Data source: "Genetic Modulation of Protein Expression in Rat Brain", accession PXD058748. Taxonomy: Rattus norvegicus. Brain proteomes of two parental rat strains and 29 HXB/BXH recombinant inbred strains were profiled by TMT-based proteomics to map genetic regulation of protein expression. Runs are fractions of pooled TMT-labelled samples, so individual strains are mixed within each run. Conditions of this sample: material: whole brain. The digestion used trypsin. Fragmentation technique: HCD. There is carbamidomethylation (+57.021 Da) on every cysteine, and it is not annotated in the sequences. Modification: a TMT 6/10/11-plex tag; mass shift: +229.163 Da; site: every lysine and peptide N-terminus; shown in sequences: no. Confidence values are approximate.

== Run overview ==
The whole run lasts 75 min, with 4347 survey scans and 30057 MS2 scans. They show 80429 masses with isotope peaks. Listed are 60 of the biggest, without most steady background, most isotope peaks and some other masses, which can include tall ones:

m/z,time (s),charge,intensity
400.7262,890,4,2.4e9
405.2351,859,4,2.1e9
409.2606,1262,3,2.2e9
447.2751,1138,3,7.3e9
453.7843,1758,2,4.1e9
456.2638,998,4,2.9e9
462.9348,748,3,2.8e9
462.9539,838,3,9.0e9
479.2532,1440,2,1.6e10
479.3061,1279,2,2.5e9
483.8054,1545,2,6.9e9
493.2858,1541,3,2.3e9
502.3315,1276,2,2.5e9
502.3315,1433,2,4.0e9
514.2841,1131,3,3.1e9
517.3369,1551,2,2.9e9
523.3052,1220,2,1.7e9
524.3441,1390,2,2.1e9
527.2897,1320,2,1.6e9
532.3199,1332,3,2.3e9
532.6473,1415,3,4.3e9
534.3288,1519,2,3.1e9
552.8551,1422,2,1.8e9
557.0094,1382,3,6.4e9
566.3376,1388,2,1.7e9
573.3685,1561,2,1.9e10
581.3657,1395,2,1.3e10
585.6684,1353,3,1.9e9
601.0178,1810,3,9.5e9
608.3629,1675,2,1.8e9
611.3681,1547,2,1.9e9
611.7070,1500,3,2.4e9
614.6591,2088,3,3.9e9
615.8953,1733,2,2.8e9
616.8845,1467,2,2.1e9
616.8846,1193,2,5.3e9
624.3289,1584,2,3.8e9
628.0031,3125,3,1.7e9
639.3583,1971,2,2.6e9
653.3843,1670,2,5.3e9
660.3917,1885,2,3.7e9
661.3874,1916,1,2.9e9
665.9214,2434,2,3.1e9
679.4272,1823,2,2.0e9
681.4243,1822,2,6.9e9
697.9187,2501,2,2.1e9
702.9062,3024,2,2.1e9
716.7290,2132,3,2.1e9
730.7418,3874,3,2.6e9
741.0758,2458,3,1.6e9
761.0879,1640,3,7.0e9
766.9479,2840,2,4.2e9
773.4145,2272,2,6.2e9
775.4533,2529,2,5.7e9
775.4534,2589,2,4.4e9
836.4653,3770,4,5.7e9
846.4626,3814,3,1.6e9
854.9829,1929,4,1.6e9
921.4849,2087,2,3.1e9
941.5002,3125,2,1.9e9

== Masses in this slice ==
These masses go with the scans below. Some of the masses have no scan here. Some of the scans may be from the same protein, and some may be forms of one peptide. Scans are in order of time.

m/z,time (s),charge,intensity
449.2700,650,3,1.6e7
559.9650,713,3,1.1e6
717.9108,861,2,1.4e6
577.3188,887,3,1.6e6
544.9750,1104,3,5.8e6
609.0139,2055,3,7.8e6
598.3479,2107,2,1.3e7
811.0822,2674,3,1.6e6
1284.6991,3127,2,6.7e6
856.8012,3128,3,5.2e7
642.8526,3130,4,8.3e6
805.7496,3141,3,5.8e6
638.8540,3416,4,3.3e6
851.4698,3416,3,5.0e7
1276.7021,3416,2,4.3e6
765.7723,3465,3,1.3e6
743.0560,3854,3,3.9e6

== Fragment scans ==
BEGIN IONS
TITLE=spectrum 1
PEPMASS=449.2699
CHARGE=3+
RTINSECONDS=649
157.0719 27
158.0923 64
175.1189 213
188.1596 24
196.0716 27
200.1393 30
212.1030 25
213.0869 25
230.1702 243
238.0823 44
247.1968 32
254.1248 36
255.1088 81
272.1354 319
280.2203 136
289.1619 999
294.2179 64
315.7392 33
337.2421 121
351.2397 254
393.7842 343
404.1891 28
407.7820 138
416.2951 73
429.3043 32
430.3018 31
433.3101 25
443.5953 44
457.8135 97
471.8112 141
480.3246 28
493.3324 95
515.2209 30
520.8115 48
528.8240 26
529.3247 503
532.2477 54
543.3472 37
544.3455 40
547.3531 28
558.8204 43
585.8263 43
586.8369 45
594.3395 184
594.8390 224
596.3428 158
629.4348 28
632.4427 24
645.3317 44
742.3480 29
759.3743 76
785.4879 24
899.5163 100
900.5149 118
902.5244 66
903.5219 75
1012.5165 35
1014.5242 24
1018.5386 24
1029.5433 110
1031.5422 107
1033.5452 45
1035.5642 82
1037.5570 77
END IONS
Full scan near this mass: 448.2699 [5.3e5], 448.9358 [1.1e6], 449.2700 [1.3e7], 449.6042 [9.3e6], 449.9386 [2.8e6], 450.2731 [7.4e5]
Potential peptides:
1. KNIQDNR (very strong)
Source protein: Septin-5 (Septin5, Q9JJM9) (or a close relative)
Ions assigned: 158.09 = y1-NH3; 175.12 = y1; 230.17 = tag ion; 272.14 = y2-NH3; 289.16 = y2; 294.22 = b1²⁺; 351.24 = b2²⁺; 404.19 = y3; 407.78 = b3²⁺; 443.60 = prec-NH3³⁺; 471.81 = b4²⁺; 515.22 = y4-NH3; 520.81 = b5-NH3²⁺; 529.32 = b5²⁺; 532.25 = y4; 645.33 = y5; 742.35 = y6-NH3; 759.37 = y6

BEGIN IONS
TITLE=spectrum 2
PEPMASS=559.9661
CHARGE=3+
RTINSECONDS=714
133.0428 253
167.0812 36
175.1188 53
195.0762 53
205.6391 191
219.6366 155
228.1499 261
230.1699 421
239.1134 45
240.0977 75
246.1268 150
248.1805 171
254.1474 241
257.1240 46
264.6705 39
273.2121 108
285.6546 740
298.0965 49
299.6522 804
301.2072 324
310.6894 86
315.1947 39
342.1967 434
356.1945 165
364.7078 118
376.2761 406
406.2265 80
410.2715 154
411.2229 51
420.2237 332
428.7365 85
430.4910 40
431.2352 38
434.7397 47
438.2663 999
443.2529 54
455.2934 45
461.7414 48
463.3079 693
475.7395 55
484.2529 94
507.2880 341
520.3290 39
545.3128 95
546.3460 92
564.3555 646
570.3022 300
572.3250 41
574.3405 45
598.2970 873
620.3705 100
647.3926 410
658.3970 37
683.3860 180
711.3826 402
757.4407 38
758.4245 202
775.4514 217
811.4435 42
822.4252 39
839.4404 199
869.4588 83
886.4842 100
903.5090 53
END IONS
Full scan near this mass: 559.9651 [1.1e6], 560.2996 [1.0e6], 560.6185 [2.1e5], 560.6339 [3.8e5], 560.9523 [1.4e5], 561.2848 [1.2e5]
Potential peptides:
1. AHCIQQM(ox)TSK (very strong)
Source protein: Septin-5 (Septin5, Q9JJM9)
Ions assigned: 133.04 = imm(C(cam)); 219.64 = b2²⁺; 230.17 = tag ion; 257.12 = internal QQ; 273.21 = a1; 298.10 = internal HC; 299.65 = b3²⁺; 301.21 = b1; 356.19 = b4²⁺; 376.28 = y1; 410.27 = a2; 411.22 = b5-H2O²⁺; 420.22 = b5²⁺; 438.27 = b2; 463.31 = y2; 475.74 = b6-NH3²⁺; 484.25 = b6²⁺; 546.35 = y3-H2O; 564.36 = y3; 570.30 = a3; 598.30 = b3; 647.39 = y4-CH4SO; 683.39 = a4; 711.38 = b4; 775.45 = y5-CH4SO; 811.44 = a5; 839.44 = b5; 903.51 = y6-CH4SO

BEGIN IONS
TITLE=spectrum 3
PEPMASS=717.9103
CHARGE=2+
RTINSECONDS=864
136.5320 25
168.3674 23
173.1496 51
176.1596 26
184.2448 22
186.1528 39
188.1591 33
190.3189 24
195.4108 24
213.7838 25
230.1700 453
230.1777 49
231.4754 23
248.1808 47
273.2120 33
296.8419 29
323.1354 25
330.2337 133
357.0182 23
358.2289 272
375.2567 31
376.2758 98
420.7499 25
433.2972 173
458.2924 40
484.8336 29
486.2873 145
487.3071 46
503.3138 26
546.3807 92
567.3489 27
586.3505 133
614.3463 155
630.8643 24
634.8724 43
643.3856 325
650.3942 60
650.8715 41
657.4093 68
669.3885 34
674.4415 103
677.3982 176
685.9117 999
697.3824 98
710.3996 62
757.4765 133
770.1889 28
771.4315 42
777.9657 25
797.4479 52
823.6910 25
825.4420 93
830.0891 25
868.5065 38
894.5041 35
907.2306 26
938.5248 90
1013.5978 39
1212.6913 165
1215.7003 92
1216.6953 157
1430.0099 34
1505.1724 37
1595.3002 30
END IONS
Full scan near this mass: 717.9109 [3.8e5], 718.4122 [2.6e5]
Potential peptides:
1. QQQM(ox)QLGK (very strong)
Source protein: Histone deacetylase (Hdac5, A0A8I6G4R8)
Ions assigned: 230.17 = tag ion; 330.23 = a1; 358.23 = b1; 376.28 = y1; 433.30 = y2; 458.29 = a2; 486.29 = b2; 546.38 = y3; 586.35 = a3; 614.35 = b3; 657.41 = y4-NH3; 674.44 = y4; 685.91 = prec-CH4SO²⁺; 697.38 = b4-CH4SO; 757.48 = y5-CH4SO; 825.44 = b5-CH4SO; 938.52 = b6-CH4SO; 1013.60 = y7-CH4SO

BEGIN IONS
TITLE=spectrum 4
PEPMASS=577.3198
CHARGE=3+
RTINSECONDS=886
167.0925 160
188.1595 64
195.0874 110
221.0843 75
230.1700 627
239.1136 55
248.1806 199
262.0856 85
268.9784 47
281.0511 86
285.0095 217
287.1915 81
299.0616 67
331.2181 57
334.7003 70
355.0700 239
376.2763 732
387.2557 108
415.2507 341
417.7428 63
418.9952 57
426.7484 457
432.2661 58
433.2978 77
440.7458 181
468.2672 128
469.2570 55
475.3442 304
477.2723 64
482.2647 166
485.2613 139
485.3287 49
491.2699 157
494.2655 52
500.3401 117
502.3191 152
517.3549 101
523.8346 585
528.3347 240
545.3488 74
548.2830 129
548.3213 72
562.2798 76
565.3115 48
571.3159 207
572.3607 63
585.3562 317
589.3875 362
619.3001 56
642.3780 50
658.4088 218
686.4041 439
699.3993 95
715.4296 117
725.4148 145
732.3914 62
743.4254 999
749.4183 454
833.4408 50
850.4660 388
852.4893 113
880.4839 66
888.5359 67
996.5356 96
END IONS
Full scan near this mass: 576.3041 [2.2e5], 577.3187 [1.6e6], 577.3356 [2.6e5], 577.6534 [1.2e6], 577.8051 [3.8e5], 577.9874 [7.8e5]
Potential peptides:
1. GQLGTGHTCNVK (very strong)
Source protein: Hect domain and RLD 3 (Predicted), isoform CRA_a (Herc3, A6K140)
Ions assigned: 167.09 = internal GH-CO; 195.09 = internal GH; 230.17 = tag ion; 239.11 = internal HT; 262.09 = internal TC; 287.19 = b1; 376.28 = y1; 387.26 = a2; 415.25 = b2; 440.75 = b7²⁺; 475.34 = y2; 482.26 = b8-H2O²⁺; 485.26 = y6-H2O²⁺; 491.27 = b8²⁺; 494.27 = y6²⁺; 500.34 = a3; 528.33 = b3; 562.28 = b9-H2O²⁺; 571.32 = prec-H2O³⁺; 572.36 = y3-NH3; 585.36 = b4; 589.39 = y3; 619.30 = b10-H2O²⁺; 658.41 = a5; 686.40 = b5; 715.43 = a6; 725.41 = b6-H2O; 732.39 = y4-NH3; 743.43 = b6; 749.42 = y4; 833.44 = y5-NH3; 850.47 = y5; 852.49 = a7; 880.48 = b7

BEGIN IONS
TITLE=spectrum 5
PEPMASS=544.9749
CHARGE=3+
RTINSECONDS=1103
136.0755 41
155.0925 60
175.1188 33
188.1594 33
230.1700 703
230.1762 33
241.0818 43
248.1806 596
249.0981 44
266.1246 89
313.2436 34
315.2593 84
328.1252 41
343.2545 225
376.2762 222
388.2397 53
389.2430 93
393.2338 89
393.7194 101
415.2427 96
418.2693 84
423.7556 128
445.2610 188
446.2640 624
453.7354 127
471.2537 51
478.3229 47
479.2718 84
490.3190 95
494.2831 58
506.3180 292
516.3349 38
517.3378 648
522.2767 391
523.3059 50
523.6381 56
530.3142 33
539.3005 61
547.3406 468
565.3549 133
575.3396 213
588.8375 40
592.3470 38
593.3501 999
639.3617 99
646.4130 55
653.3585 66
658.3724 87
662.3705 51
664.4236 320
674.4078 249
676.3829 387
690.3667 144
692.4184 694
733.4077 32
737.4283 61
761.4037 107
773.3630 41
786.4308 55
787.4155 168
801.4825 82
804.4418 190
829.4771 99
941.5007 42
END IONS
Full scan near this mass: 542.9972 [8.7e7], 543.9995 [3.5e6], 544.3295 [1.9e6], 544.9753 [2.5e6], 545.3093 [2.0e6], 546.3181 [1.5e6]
Potential peptides:
1. LYSVHQEGNK (very strong)
Source protein: T-complex protein 1 subunit theta (Cct8, D4ACB8)
Ions assigned: 136.08 = imm(Y); 230.17 = tag ion; 266.12 = internal HQ; 315.26 = a1; 343.25 = b1; 376.28 = y1; 393.72 = y5-H2O²⁺; 415.24 = b5²⁺; 471.25 = y6²⁺; 478.32 = a2; 479.27 = b6²⁺; 490.32 = y2; 506.32 = b2; 530.31 = y3-NH3; 539.30 = prec-NH3³⁺; 547.34 = y3; 565.35 = a3; 575.34 = b3-H2O; 593.35 = b3; 658.37 = y4-H2O; 664.42 = a4; 674.41 = b4-H2O; 676.38 = y4; 692.42 = b4; 786.43 = y5-H2O; 787.42 = y5-NH3; 801.48 = a5; 804.44 = y5; 829.48 = b5; 941.50 = y6

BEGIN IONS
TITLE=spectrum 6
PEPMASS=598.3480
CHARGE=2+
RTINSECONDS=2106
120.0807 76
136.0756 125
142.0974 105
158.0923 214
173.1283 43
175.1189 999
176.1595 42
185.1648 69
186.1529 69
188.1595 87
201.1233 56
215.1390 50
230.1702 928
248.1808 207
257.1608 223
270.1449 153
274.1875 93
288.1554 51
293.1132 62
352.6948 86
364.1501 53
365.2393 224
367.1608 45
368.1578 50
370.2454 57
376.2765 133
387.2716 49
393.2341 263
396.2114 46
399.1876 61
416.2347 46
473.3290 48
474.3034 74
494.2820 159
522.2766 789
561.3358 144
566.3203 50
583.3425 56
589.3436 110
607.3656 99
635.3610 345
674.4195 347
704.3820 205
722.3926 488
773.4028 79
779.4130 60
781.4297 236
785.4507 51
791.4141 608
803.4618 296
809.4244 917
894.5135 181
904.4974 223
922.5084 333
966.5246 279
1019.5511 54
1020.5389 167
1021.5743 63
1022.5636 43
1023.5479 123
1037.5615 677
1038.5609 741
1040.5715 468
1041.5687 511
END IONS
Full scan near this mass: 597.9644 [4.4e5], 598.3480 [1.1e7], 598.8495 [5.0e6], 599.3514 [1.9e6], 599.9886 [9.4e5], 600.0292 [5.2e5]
Potential peptides:
1. YEISSLVR (very strong)
Source protein: Aggrecan core protein (Acan, P07897)
Ions assigned: 136.08 = imm(Y); 158.09 = y1-NH3; 173.13 = internal IS-CO; 175.12 = y1; 201.12 = internal IS; 230.17 = tag ion; 257.16 = y2-NH3; 270.14 = internal ISS-H2O; 274.19 = y2; 288.16 = internal ISS; 365.24 = a1; 370.25 = y3-NH3; 387.27 = y3; 393.23 = b1; 474.30 = y4; 494.28 = a2; 522.28 = b2; 561.34 = y5; 589.34 = prec-H2O²⁺; 607.37 = a3; 635.36 = b3; 674.42 = y6; 704.38 = b4-H2O; 722.39 = b4; 781.43 = a5; 785.45 = y7-H2O; 791.41 = b5-H2O; 803.46 = y7; 809.42 = b5; 894.51 = a6; 904.50 = b6-H2O; 922.51 = b6; 1021.57 = b7

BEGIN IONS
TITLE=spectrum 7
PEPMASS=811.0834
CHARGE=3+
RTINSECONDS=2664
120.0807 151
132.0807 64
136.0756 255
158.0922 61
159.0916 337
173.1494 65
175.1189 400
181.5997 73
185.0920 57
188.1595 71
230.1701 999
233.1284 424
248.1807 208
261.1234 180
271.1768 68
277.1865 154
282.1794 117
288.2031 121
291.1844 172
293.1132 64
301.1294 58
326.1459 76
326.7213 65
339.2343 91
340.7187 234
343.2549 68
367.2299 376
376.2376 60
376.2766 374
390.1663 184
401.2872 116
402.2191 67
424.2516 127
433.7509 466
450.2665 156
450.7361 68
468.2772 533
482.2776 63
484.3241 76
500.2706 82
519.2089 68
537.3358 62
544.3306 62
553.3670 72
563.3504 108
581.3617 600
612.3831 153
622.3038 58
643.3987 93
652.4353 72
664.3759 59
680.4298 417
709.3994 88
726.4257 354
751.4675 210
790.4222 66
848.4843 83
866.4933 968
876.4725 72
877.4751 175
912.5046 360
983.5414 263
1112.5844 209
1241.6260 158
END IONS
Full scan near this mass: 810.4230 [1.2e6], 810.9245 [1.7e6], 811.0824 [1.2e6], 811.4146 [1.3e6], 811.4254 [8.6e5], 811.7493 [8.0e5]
Potential peptides:
1. HTLVADPYEEAWNQM(ox)LLR (very strong)
Source protein: Sodium/hydrogen exchanger 1 (Slc9a1, P26431)
Ions assigned: 136.08 = imm(Y); 158.09 = y1-NH3; 159.09 = imm(W); 175.12 = y1; 230.17 = tag ion; 233.13 = internal PY-CO; 261.12 = internal PY; 271.18 = y2-NH3; 282.18 = b3-H2O²⁺; 288.20 = y2; 291.18 = b3²⁺; 293.11 = internal YE; 301.13 = internal WN; 339.23 = a1; 340.72 = b4²⁺; 367.23 = b1; 376.24 = b5²⁺; 390.17 = internal PYE; 401.29 = y3; 433.75 = b6²⁺; 450.27 = b2-H2O; 468.28 = b2; 482.28 = b7²⁺; 484.32 = y4-CH4SO; 519.21 = internal PYEE; 553.37 = a3; 563.35 = b3-H2O; 581.36 = b3; 612.38 = y5-CH4SO; 652.44 = a4; 680.43 = b4; 726.43 = y6-CH4SO; 751.47 = b5; 790.42 = y6; 848.48 = b6-H2O; 866.49 = b6; 912.50 = y7-CH4SO; 983.54 = y8-CH4SO; 1112.58 = y9-CH4SO; 1241.63 = y10-CH4SO

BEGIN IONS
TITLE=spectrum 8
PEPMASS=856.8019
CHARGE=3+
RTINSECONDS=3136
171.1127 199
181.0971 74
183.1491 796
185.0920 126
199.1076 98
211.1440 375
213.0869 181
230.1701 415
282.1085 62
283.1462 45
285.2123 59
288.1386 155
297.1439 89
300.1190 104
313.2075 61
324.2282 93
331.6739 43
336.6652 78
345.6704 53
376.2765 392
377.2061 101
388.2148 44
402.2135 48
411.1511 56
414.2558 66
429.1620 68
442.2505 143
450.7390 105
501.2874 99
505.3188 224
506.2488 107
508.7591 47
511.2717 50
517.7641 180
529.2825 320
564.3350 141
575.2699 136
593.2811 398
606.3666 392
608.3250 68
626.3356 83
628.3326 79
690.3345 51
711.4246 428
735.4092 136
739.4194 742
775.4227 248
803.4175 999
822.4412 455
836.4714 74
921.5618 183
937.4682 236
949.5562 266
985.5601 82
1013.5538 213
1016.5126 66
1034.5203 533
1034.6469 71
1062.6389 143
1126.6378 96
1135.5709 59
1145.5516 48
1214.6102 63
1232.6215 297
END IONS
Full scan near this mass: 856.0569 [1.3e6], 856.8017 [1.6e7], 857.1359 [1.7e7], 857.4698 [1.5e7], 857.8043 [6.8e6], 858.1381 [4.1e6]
Potential peptides:
1. M(ox)ESPIPILPLPTPDSETEK (very strong)
Source protein: Septin-5 (Septin5, Q9JJM9)
Ions assigned: 171.11 = internal PT-CO; 181.10 = internal PT-H2O; 183.15 = internal PI-CO; 185.09 = internal SP; 199.11 = internal PT; 211.14 = internal PI; 213.09 = internal PD; 230.17 = tag ion; 282.11 = internal PDS-H2O; 300.12 = internal PDS; 324.23 = internal IPI; 376.28 = y1; 377.21 = b1; 429.16 = internal PDSE; 442.25 = b2-CH4SO; 505.32 = y2; 506.25 = b2; 508.76 = y7-H2O²⁺; 517.76 = y7²⁺; 529.28 = b3-CH4SO; 575.27 = b3-H2O; 593.28 = b3; 606.37 = y3; 626.34 = b4-CH4SO; 690.33 = b4; 735.41 = y4; 739.42 = b5-CH4SO; 775.42 = a5; 803.42 = b5; 822.44 = y5; 836.47 = b6-CH4SO; 937.47 = y6; 949.56 = b7-CH4SO; 985.56 = a7; 1013.55 = b7; 1016.51 = y7-H2O; 1034.52 = y7; 1062.64 = b8-CH4SO; 1126.64 = b8; 1135.57 = y8; 1214.61 = y9-H2O; 1232.62 = y9

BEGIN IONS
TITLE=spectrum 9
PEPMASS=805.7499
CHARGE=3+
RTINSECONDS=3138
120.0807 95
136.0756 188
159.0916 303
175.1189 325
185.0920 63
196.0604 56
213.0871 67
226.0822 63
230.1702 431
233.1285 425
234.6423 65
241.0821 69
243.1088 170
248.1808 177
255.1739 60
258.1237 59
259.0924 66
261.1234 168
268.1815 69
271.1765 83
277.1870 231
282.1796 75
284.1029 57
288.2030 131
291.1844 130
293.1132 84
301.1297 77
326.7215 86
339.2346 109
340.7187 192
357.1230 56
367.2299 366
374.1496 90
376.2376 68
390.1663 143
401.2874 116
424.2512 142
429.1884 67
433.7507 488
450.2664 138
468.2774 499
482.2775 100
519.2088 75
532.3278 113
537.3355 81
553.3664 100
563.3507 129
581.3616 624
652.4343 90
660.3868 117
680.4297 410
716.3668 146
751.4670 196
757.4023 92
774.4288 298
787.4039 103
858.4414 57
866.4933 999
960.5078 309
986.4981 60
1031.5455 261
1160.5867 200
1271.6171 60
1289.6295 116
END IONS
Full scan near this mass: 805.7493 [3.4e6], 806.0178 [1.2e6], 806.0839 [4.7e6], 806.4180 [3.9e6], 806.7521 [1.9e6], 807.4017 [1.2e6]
Compared with scan 7, this peptide measures about 16.00 Da lighter. Recurring here: that scan's b5, b5²⁺, b6, b6²⁺, b7²⁺, y1, y2 and y3. Moved by the same mass: scan 7's y6 to 774.43.
Potential peptides:
1. HTLVADPYEEAWNQMLLR (very strong)
Source protein: Sodium/hydrogen exchanger 1 (Slc9a1, P26431)
Ions assigned: 136.08 = imm(Y); 159.09 = imm(W); 175.12 = y1; 185.09 = internal DP-CO; 213.09 = internal DP; 230.17 = tag ion; 233.13 = internal PY-CO; 234.64 = b2²⁺; 241.08 = internal EE-H2O; 243.11 = internal NQ; 258.12 = internal AW; 259.09 = internal EE; 261.12 = internal PY; 271.18 = y2-NH3; 282.18 = b3-H2O²⁺; 288.20 = y2; 291.18 = b3²⁺; 293.11 = internal YE; 301.13 = internal WN; 339.23 = a1; 340.72 = b4²⁺; 367.23 = b1; 374.15 = internal NQM; 376.24 = b5²⁺; 390.17 = internal PYE; 401.29 = y3; 429.19 = internal WNQ; 433.75 = b6²⁺; 450.27 = b2-H2O; 468.28 = b2; 482.28 = b7²⁺; 519.21 = internal PYEE; 532.33 = y4; 553.37 = a3; 563.35 = b3-H2O; 581.36 = b3; 652.43 = a4; 660.39 = y5; 680.43 = b4; 751.47 = b5; 757.40 = y6-NH3; 774.43 = y6; 866.49 = b6; 960.51 = y7; 1031.55 = y8; 1160.59 = y9; 1271.62 = y10-H2O; 1289.63 = y10

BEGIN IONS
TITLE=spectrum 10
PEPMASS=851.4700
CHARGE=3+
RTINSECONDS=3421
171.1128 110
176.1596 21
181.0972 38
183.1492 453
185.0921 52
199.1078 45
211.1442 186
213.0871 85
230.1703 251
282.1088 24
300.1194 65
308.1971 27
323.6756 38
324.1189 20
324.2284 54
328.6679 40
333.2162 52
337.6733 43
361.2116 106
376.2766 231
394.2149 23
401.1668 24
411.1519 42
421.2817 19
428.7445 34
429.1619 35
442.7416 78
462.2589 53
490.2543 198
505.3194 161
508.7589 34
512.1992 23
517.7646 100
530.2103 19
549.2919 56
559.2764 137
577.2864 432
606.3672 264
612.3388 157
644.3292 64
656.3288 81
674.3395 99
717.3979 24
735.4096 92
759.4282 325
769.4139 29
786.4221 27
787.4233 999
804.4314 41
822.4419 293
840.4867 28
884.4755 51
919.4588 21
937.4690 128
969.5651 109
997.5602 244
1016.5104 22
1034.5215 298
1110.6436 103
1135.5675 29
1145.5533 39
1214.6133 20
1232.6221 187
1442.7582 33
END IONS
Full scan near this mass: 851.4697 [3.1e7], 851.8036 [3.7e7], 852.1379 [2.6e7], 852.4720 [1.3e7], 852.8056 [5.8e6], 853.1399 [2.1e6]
Relative to scan 8, the neutral mass is about 16.00 Da lighter. Shared peaks include that scan's y3, y4, y5, y6, y7, y7²⁺, y8 and y9. Moved by the same mass: scan 8's b1 to 361.21, b2 to 490.25, b3 to 577.29, b4 to 674.34, b5 to 787.42.
Potential peptides:
1. MESPIPILPLPTPDSETEK (very strong)
Source protein: Septin-5 (Septin5, Q9JJM9)
Ions assigned: 171.11 = internal PT-CO; 181.10 = internal PT-H2O; 183.15 = internal PI-CO; 185.09 = internal SP; 199.11 = internal PT; 211.14 = internal PI; 213.09 = internal PD; 230.17 = tag ion; 282.11 = internal PDS-H2O; 300.12 = internal PDS; 308.20 = internal PIP; 324.23 = internal IPI; 333.22 = a1; 361.21 = b1; 376.28 = y1; 401.17 = internal TPDS; 421.28 = internal PIPI; 429.16 = internal PDSE; 462.26 = a2; 490.25 = b2; 505.32 = y2; 508.76 = y7-H2O²⁺; 517.76 = y7²⁺; 530.21 = internal PDSET; 549.29 = a3; 559.28 = b3-H2O; 577.29 = b3; 606.37 = y3; 656.33 = b4-H2O; 674.34 = b4; 717.40 = y4-H2O; 735.41 = y4; 759.43 = a5; 769.41 = b5-H2O; 787.42 = b5; 804.43 = y5-H2O; 822.44 = y5; 884.48 = b6; 919.46 = y6-H2O; 937.47 = y6; 969.57 = a7; 997.56 = b7; 1016.51 = y7-H2O; 1034.52 = y7; 1110.64 = b8; 1135.57 = y8; 1214.61 = y9-H2O; 1232.62 = y9; 1442.76 = y11

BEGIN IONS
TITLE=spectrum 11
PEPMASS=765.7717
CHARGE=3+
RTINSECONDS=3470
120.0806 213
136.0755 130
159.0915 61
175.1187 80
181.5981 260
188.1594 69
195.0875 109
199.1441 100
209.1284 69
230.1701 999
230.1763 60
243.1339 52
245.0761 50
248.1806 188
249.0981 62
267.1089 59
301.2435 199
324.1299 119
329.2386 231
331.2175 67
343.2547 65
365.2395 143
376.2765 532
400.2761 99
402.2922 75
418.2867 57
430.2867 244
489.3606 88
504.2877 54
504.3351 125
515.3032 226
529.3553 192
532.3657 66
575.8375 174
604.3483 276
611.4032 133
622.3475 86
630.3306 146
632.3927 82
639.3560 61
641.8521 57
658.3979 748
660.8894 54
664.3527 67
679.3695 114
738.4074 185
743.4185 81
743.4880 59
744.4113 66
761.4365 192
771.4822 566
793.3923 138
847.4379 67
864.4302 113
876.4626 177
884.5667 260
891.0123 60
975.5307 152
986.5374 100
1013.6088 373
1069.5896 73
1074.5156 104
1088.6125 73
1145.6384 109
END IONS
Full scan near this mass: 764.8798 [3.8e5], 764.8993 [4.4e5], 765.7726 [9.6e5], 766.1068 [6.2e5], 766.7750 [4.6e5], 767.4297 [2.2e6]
Potential peptides:
1. SLVEIIEHGLVDEQQK (very strong)
Source protein: Splicing factor 3B subunit 1 (Sf3b1, G3V7T6)
Ions assigned: 195.09 = internal HG; 230.17 = tag ion; 243.13 = internal EI; 245.08 = internal DE; 249.10 = internal EH-H2O; 267.11 = internal EH; 324.13 = internal EHG; 376.28 = y1; 402.29 = a2; 430.29 = b2; 504.34 = y2; 529.36 = b3; 575.84 = b8²⁺; 604.35 = b9²⁺; 632.39 = y3; 641.85 = y9²⁺; 658.40 = b4; 660.89 = b10²⁺; 743.42 = y4-H2O; 743.49 = a5; 744.41 = y4-NH3; 761.44 = y4; 771.48 = b5; 876.46 = y5; 884.57 = b6; 975.53 = y6; 1013.61 = b7; 1088.61 = y7; 1145.64 = y8

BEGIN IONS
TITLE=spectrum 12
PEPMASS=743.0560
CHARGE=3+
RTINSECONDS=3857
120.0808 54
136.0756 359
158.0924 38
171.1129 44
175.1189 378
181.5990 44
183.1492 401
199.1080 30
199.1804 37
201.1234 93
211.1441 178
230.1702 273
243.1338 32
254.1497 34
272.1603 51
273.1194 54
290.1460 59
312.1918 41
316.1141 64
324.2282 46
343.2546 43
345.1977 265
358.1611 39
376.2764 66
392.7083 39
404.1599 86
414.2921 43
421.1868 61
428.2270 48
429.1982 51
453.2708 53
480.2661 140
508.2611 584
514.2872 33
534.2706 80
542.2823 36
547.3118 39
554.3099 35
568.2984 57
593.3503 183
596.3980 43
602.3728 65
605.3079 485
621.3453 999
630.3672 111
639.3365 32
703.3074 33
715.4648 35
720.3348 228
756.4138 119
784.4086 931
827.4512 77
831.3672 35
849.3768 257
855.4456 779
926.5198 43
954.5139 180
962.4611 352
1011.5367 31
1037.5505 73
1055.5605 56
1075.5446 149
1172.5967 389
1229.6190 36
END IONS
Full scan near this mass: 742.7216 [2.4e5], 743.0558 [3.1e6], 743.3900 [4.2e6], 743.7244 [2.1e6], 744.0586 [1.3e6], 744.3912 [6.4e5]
Potential peptides:
1. DYIYAVTPLLEDALMDR (very strong)
Source protein: Splicing factor 3B subunit 1 (Sf3b1, G3V7T6)
Ions assigned: 136.08 = imm(Y); 158.09 = y1-NH3; 171.11 = internal AV; 175.12 = y1; 183.15 = internal PL-CO; 199.11 = internal TP; 201.12 = internal VT; 211.14 = internal PL; 230.17 = tag ion; 243.13 = internal LE; 254.15 = internal AVT-H2O; 272.16 = internal AVT; 273.12 = y2-NH3; 290.15 = y2; 312.19 = internal TPL; 316.11 = internal EDA; 324.23 = internal PLL; 345.20 = b1; 358.16 = internal LED; 404.16 = y3-NH3; 421.19 = y3; 429.20 = internal LEDA; 453.27 = internal PLLE; 480.27 = a2; 508.26 = b2; 534.27 = y4; 568.30 = internal PLLED; 593.35 = a3; 605.31 = y5; 621.35 = b3; 639.34 = internal PLLEDA; 703.31 = y6-NH3; 720.33 = y6; 756.41 = a4; 784.41 = b4; 827.45 = a5; 831.37 = y7-H2O; 849.38 = y7; 855.45 = b5; 926.52 = a6; 954.51 = b6; 962.46 = y8; 1037.55 = b7-H2O; 1055.56 = b7; 1075.54 = y9; 1172.60 = y10

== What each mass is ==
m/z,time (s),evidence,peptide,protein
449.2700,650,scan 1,KNIQDNR,Septin5 (or a close relative)
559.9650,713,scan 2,AHCIQQM(ox)TSK,Septin5
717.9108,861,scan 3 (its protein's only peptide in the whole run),QQQM(ox)QLGK,Hdac5 (rests on one peptide)
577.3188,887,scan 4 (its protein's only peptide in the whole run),GQLGTGHTCNVK,Herc3 (rests on one peptide)
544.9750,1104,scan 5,LYSVHQEGNK,Cct8
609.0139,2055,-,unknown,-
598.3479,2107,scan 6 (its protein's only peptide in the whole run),YEISSLVR,Acan (rests on one peptide)
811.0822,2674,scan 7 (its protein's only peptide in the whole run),HTLVADPYEEAWNQM(ox)LLR,Slc9a1 (rests on one peptide)
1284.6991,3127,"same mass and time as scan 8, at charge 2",M(ox)ESPIPILPLPTPDSETEK,Septin5
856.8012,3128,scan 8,M(ox)ESPIPILPLPTPDSETEK,Septin5
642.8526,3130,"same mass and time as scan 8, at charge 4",M(ox)ESPIPILPLPTPDSETEK,Septin5
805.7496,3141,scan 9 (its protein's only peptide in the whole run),HTLVADPYEEAWNQMLLR,Slc9a1 (rests on one peptide)
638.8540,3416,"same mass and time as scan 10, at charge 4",MESPIPILPLPTPDSETEK,Septin5
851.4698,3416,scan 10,MESPIPILPLPTPDSETEK,Septin5
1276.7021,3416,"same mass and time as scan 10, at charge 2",MESPIPILPLPTPDSETEK,Septin5
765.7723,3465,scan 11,SLVEIIEHGLVDEQQK,Sf3b1
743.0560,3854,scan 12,DYIYAVTPLLEDALMDR,Sf3b1

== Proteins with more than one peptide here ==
- Scans 1, 2, 8 and 10: 3 peptides of Septin-5 (Septin5, Q9JJM9). These scans cover residues 146-152, 309-318 and 325-343 of its 369 residues. 1 of the peptides could also come from a close relative.
- Scans 11 and 12: 2 peptides of Splicing factor 3B subunit 1 (Sf3b1, G3V7T6). These scans cover residues 685-700 and 1164-1180 of its 1304 residues.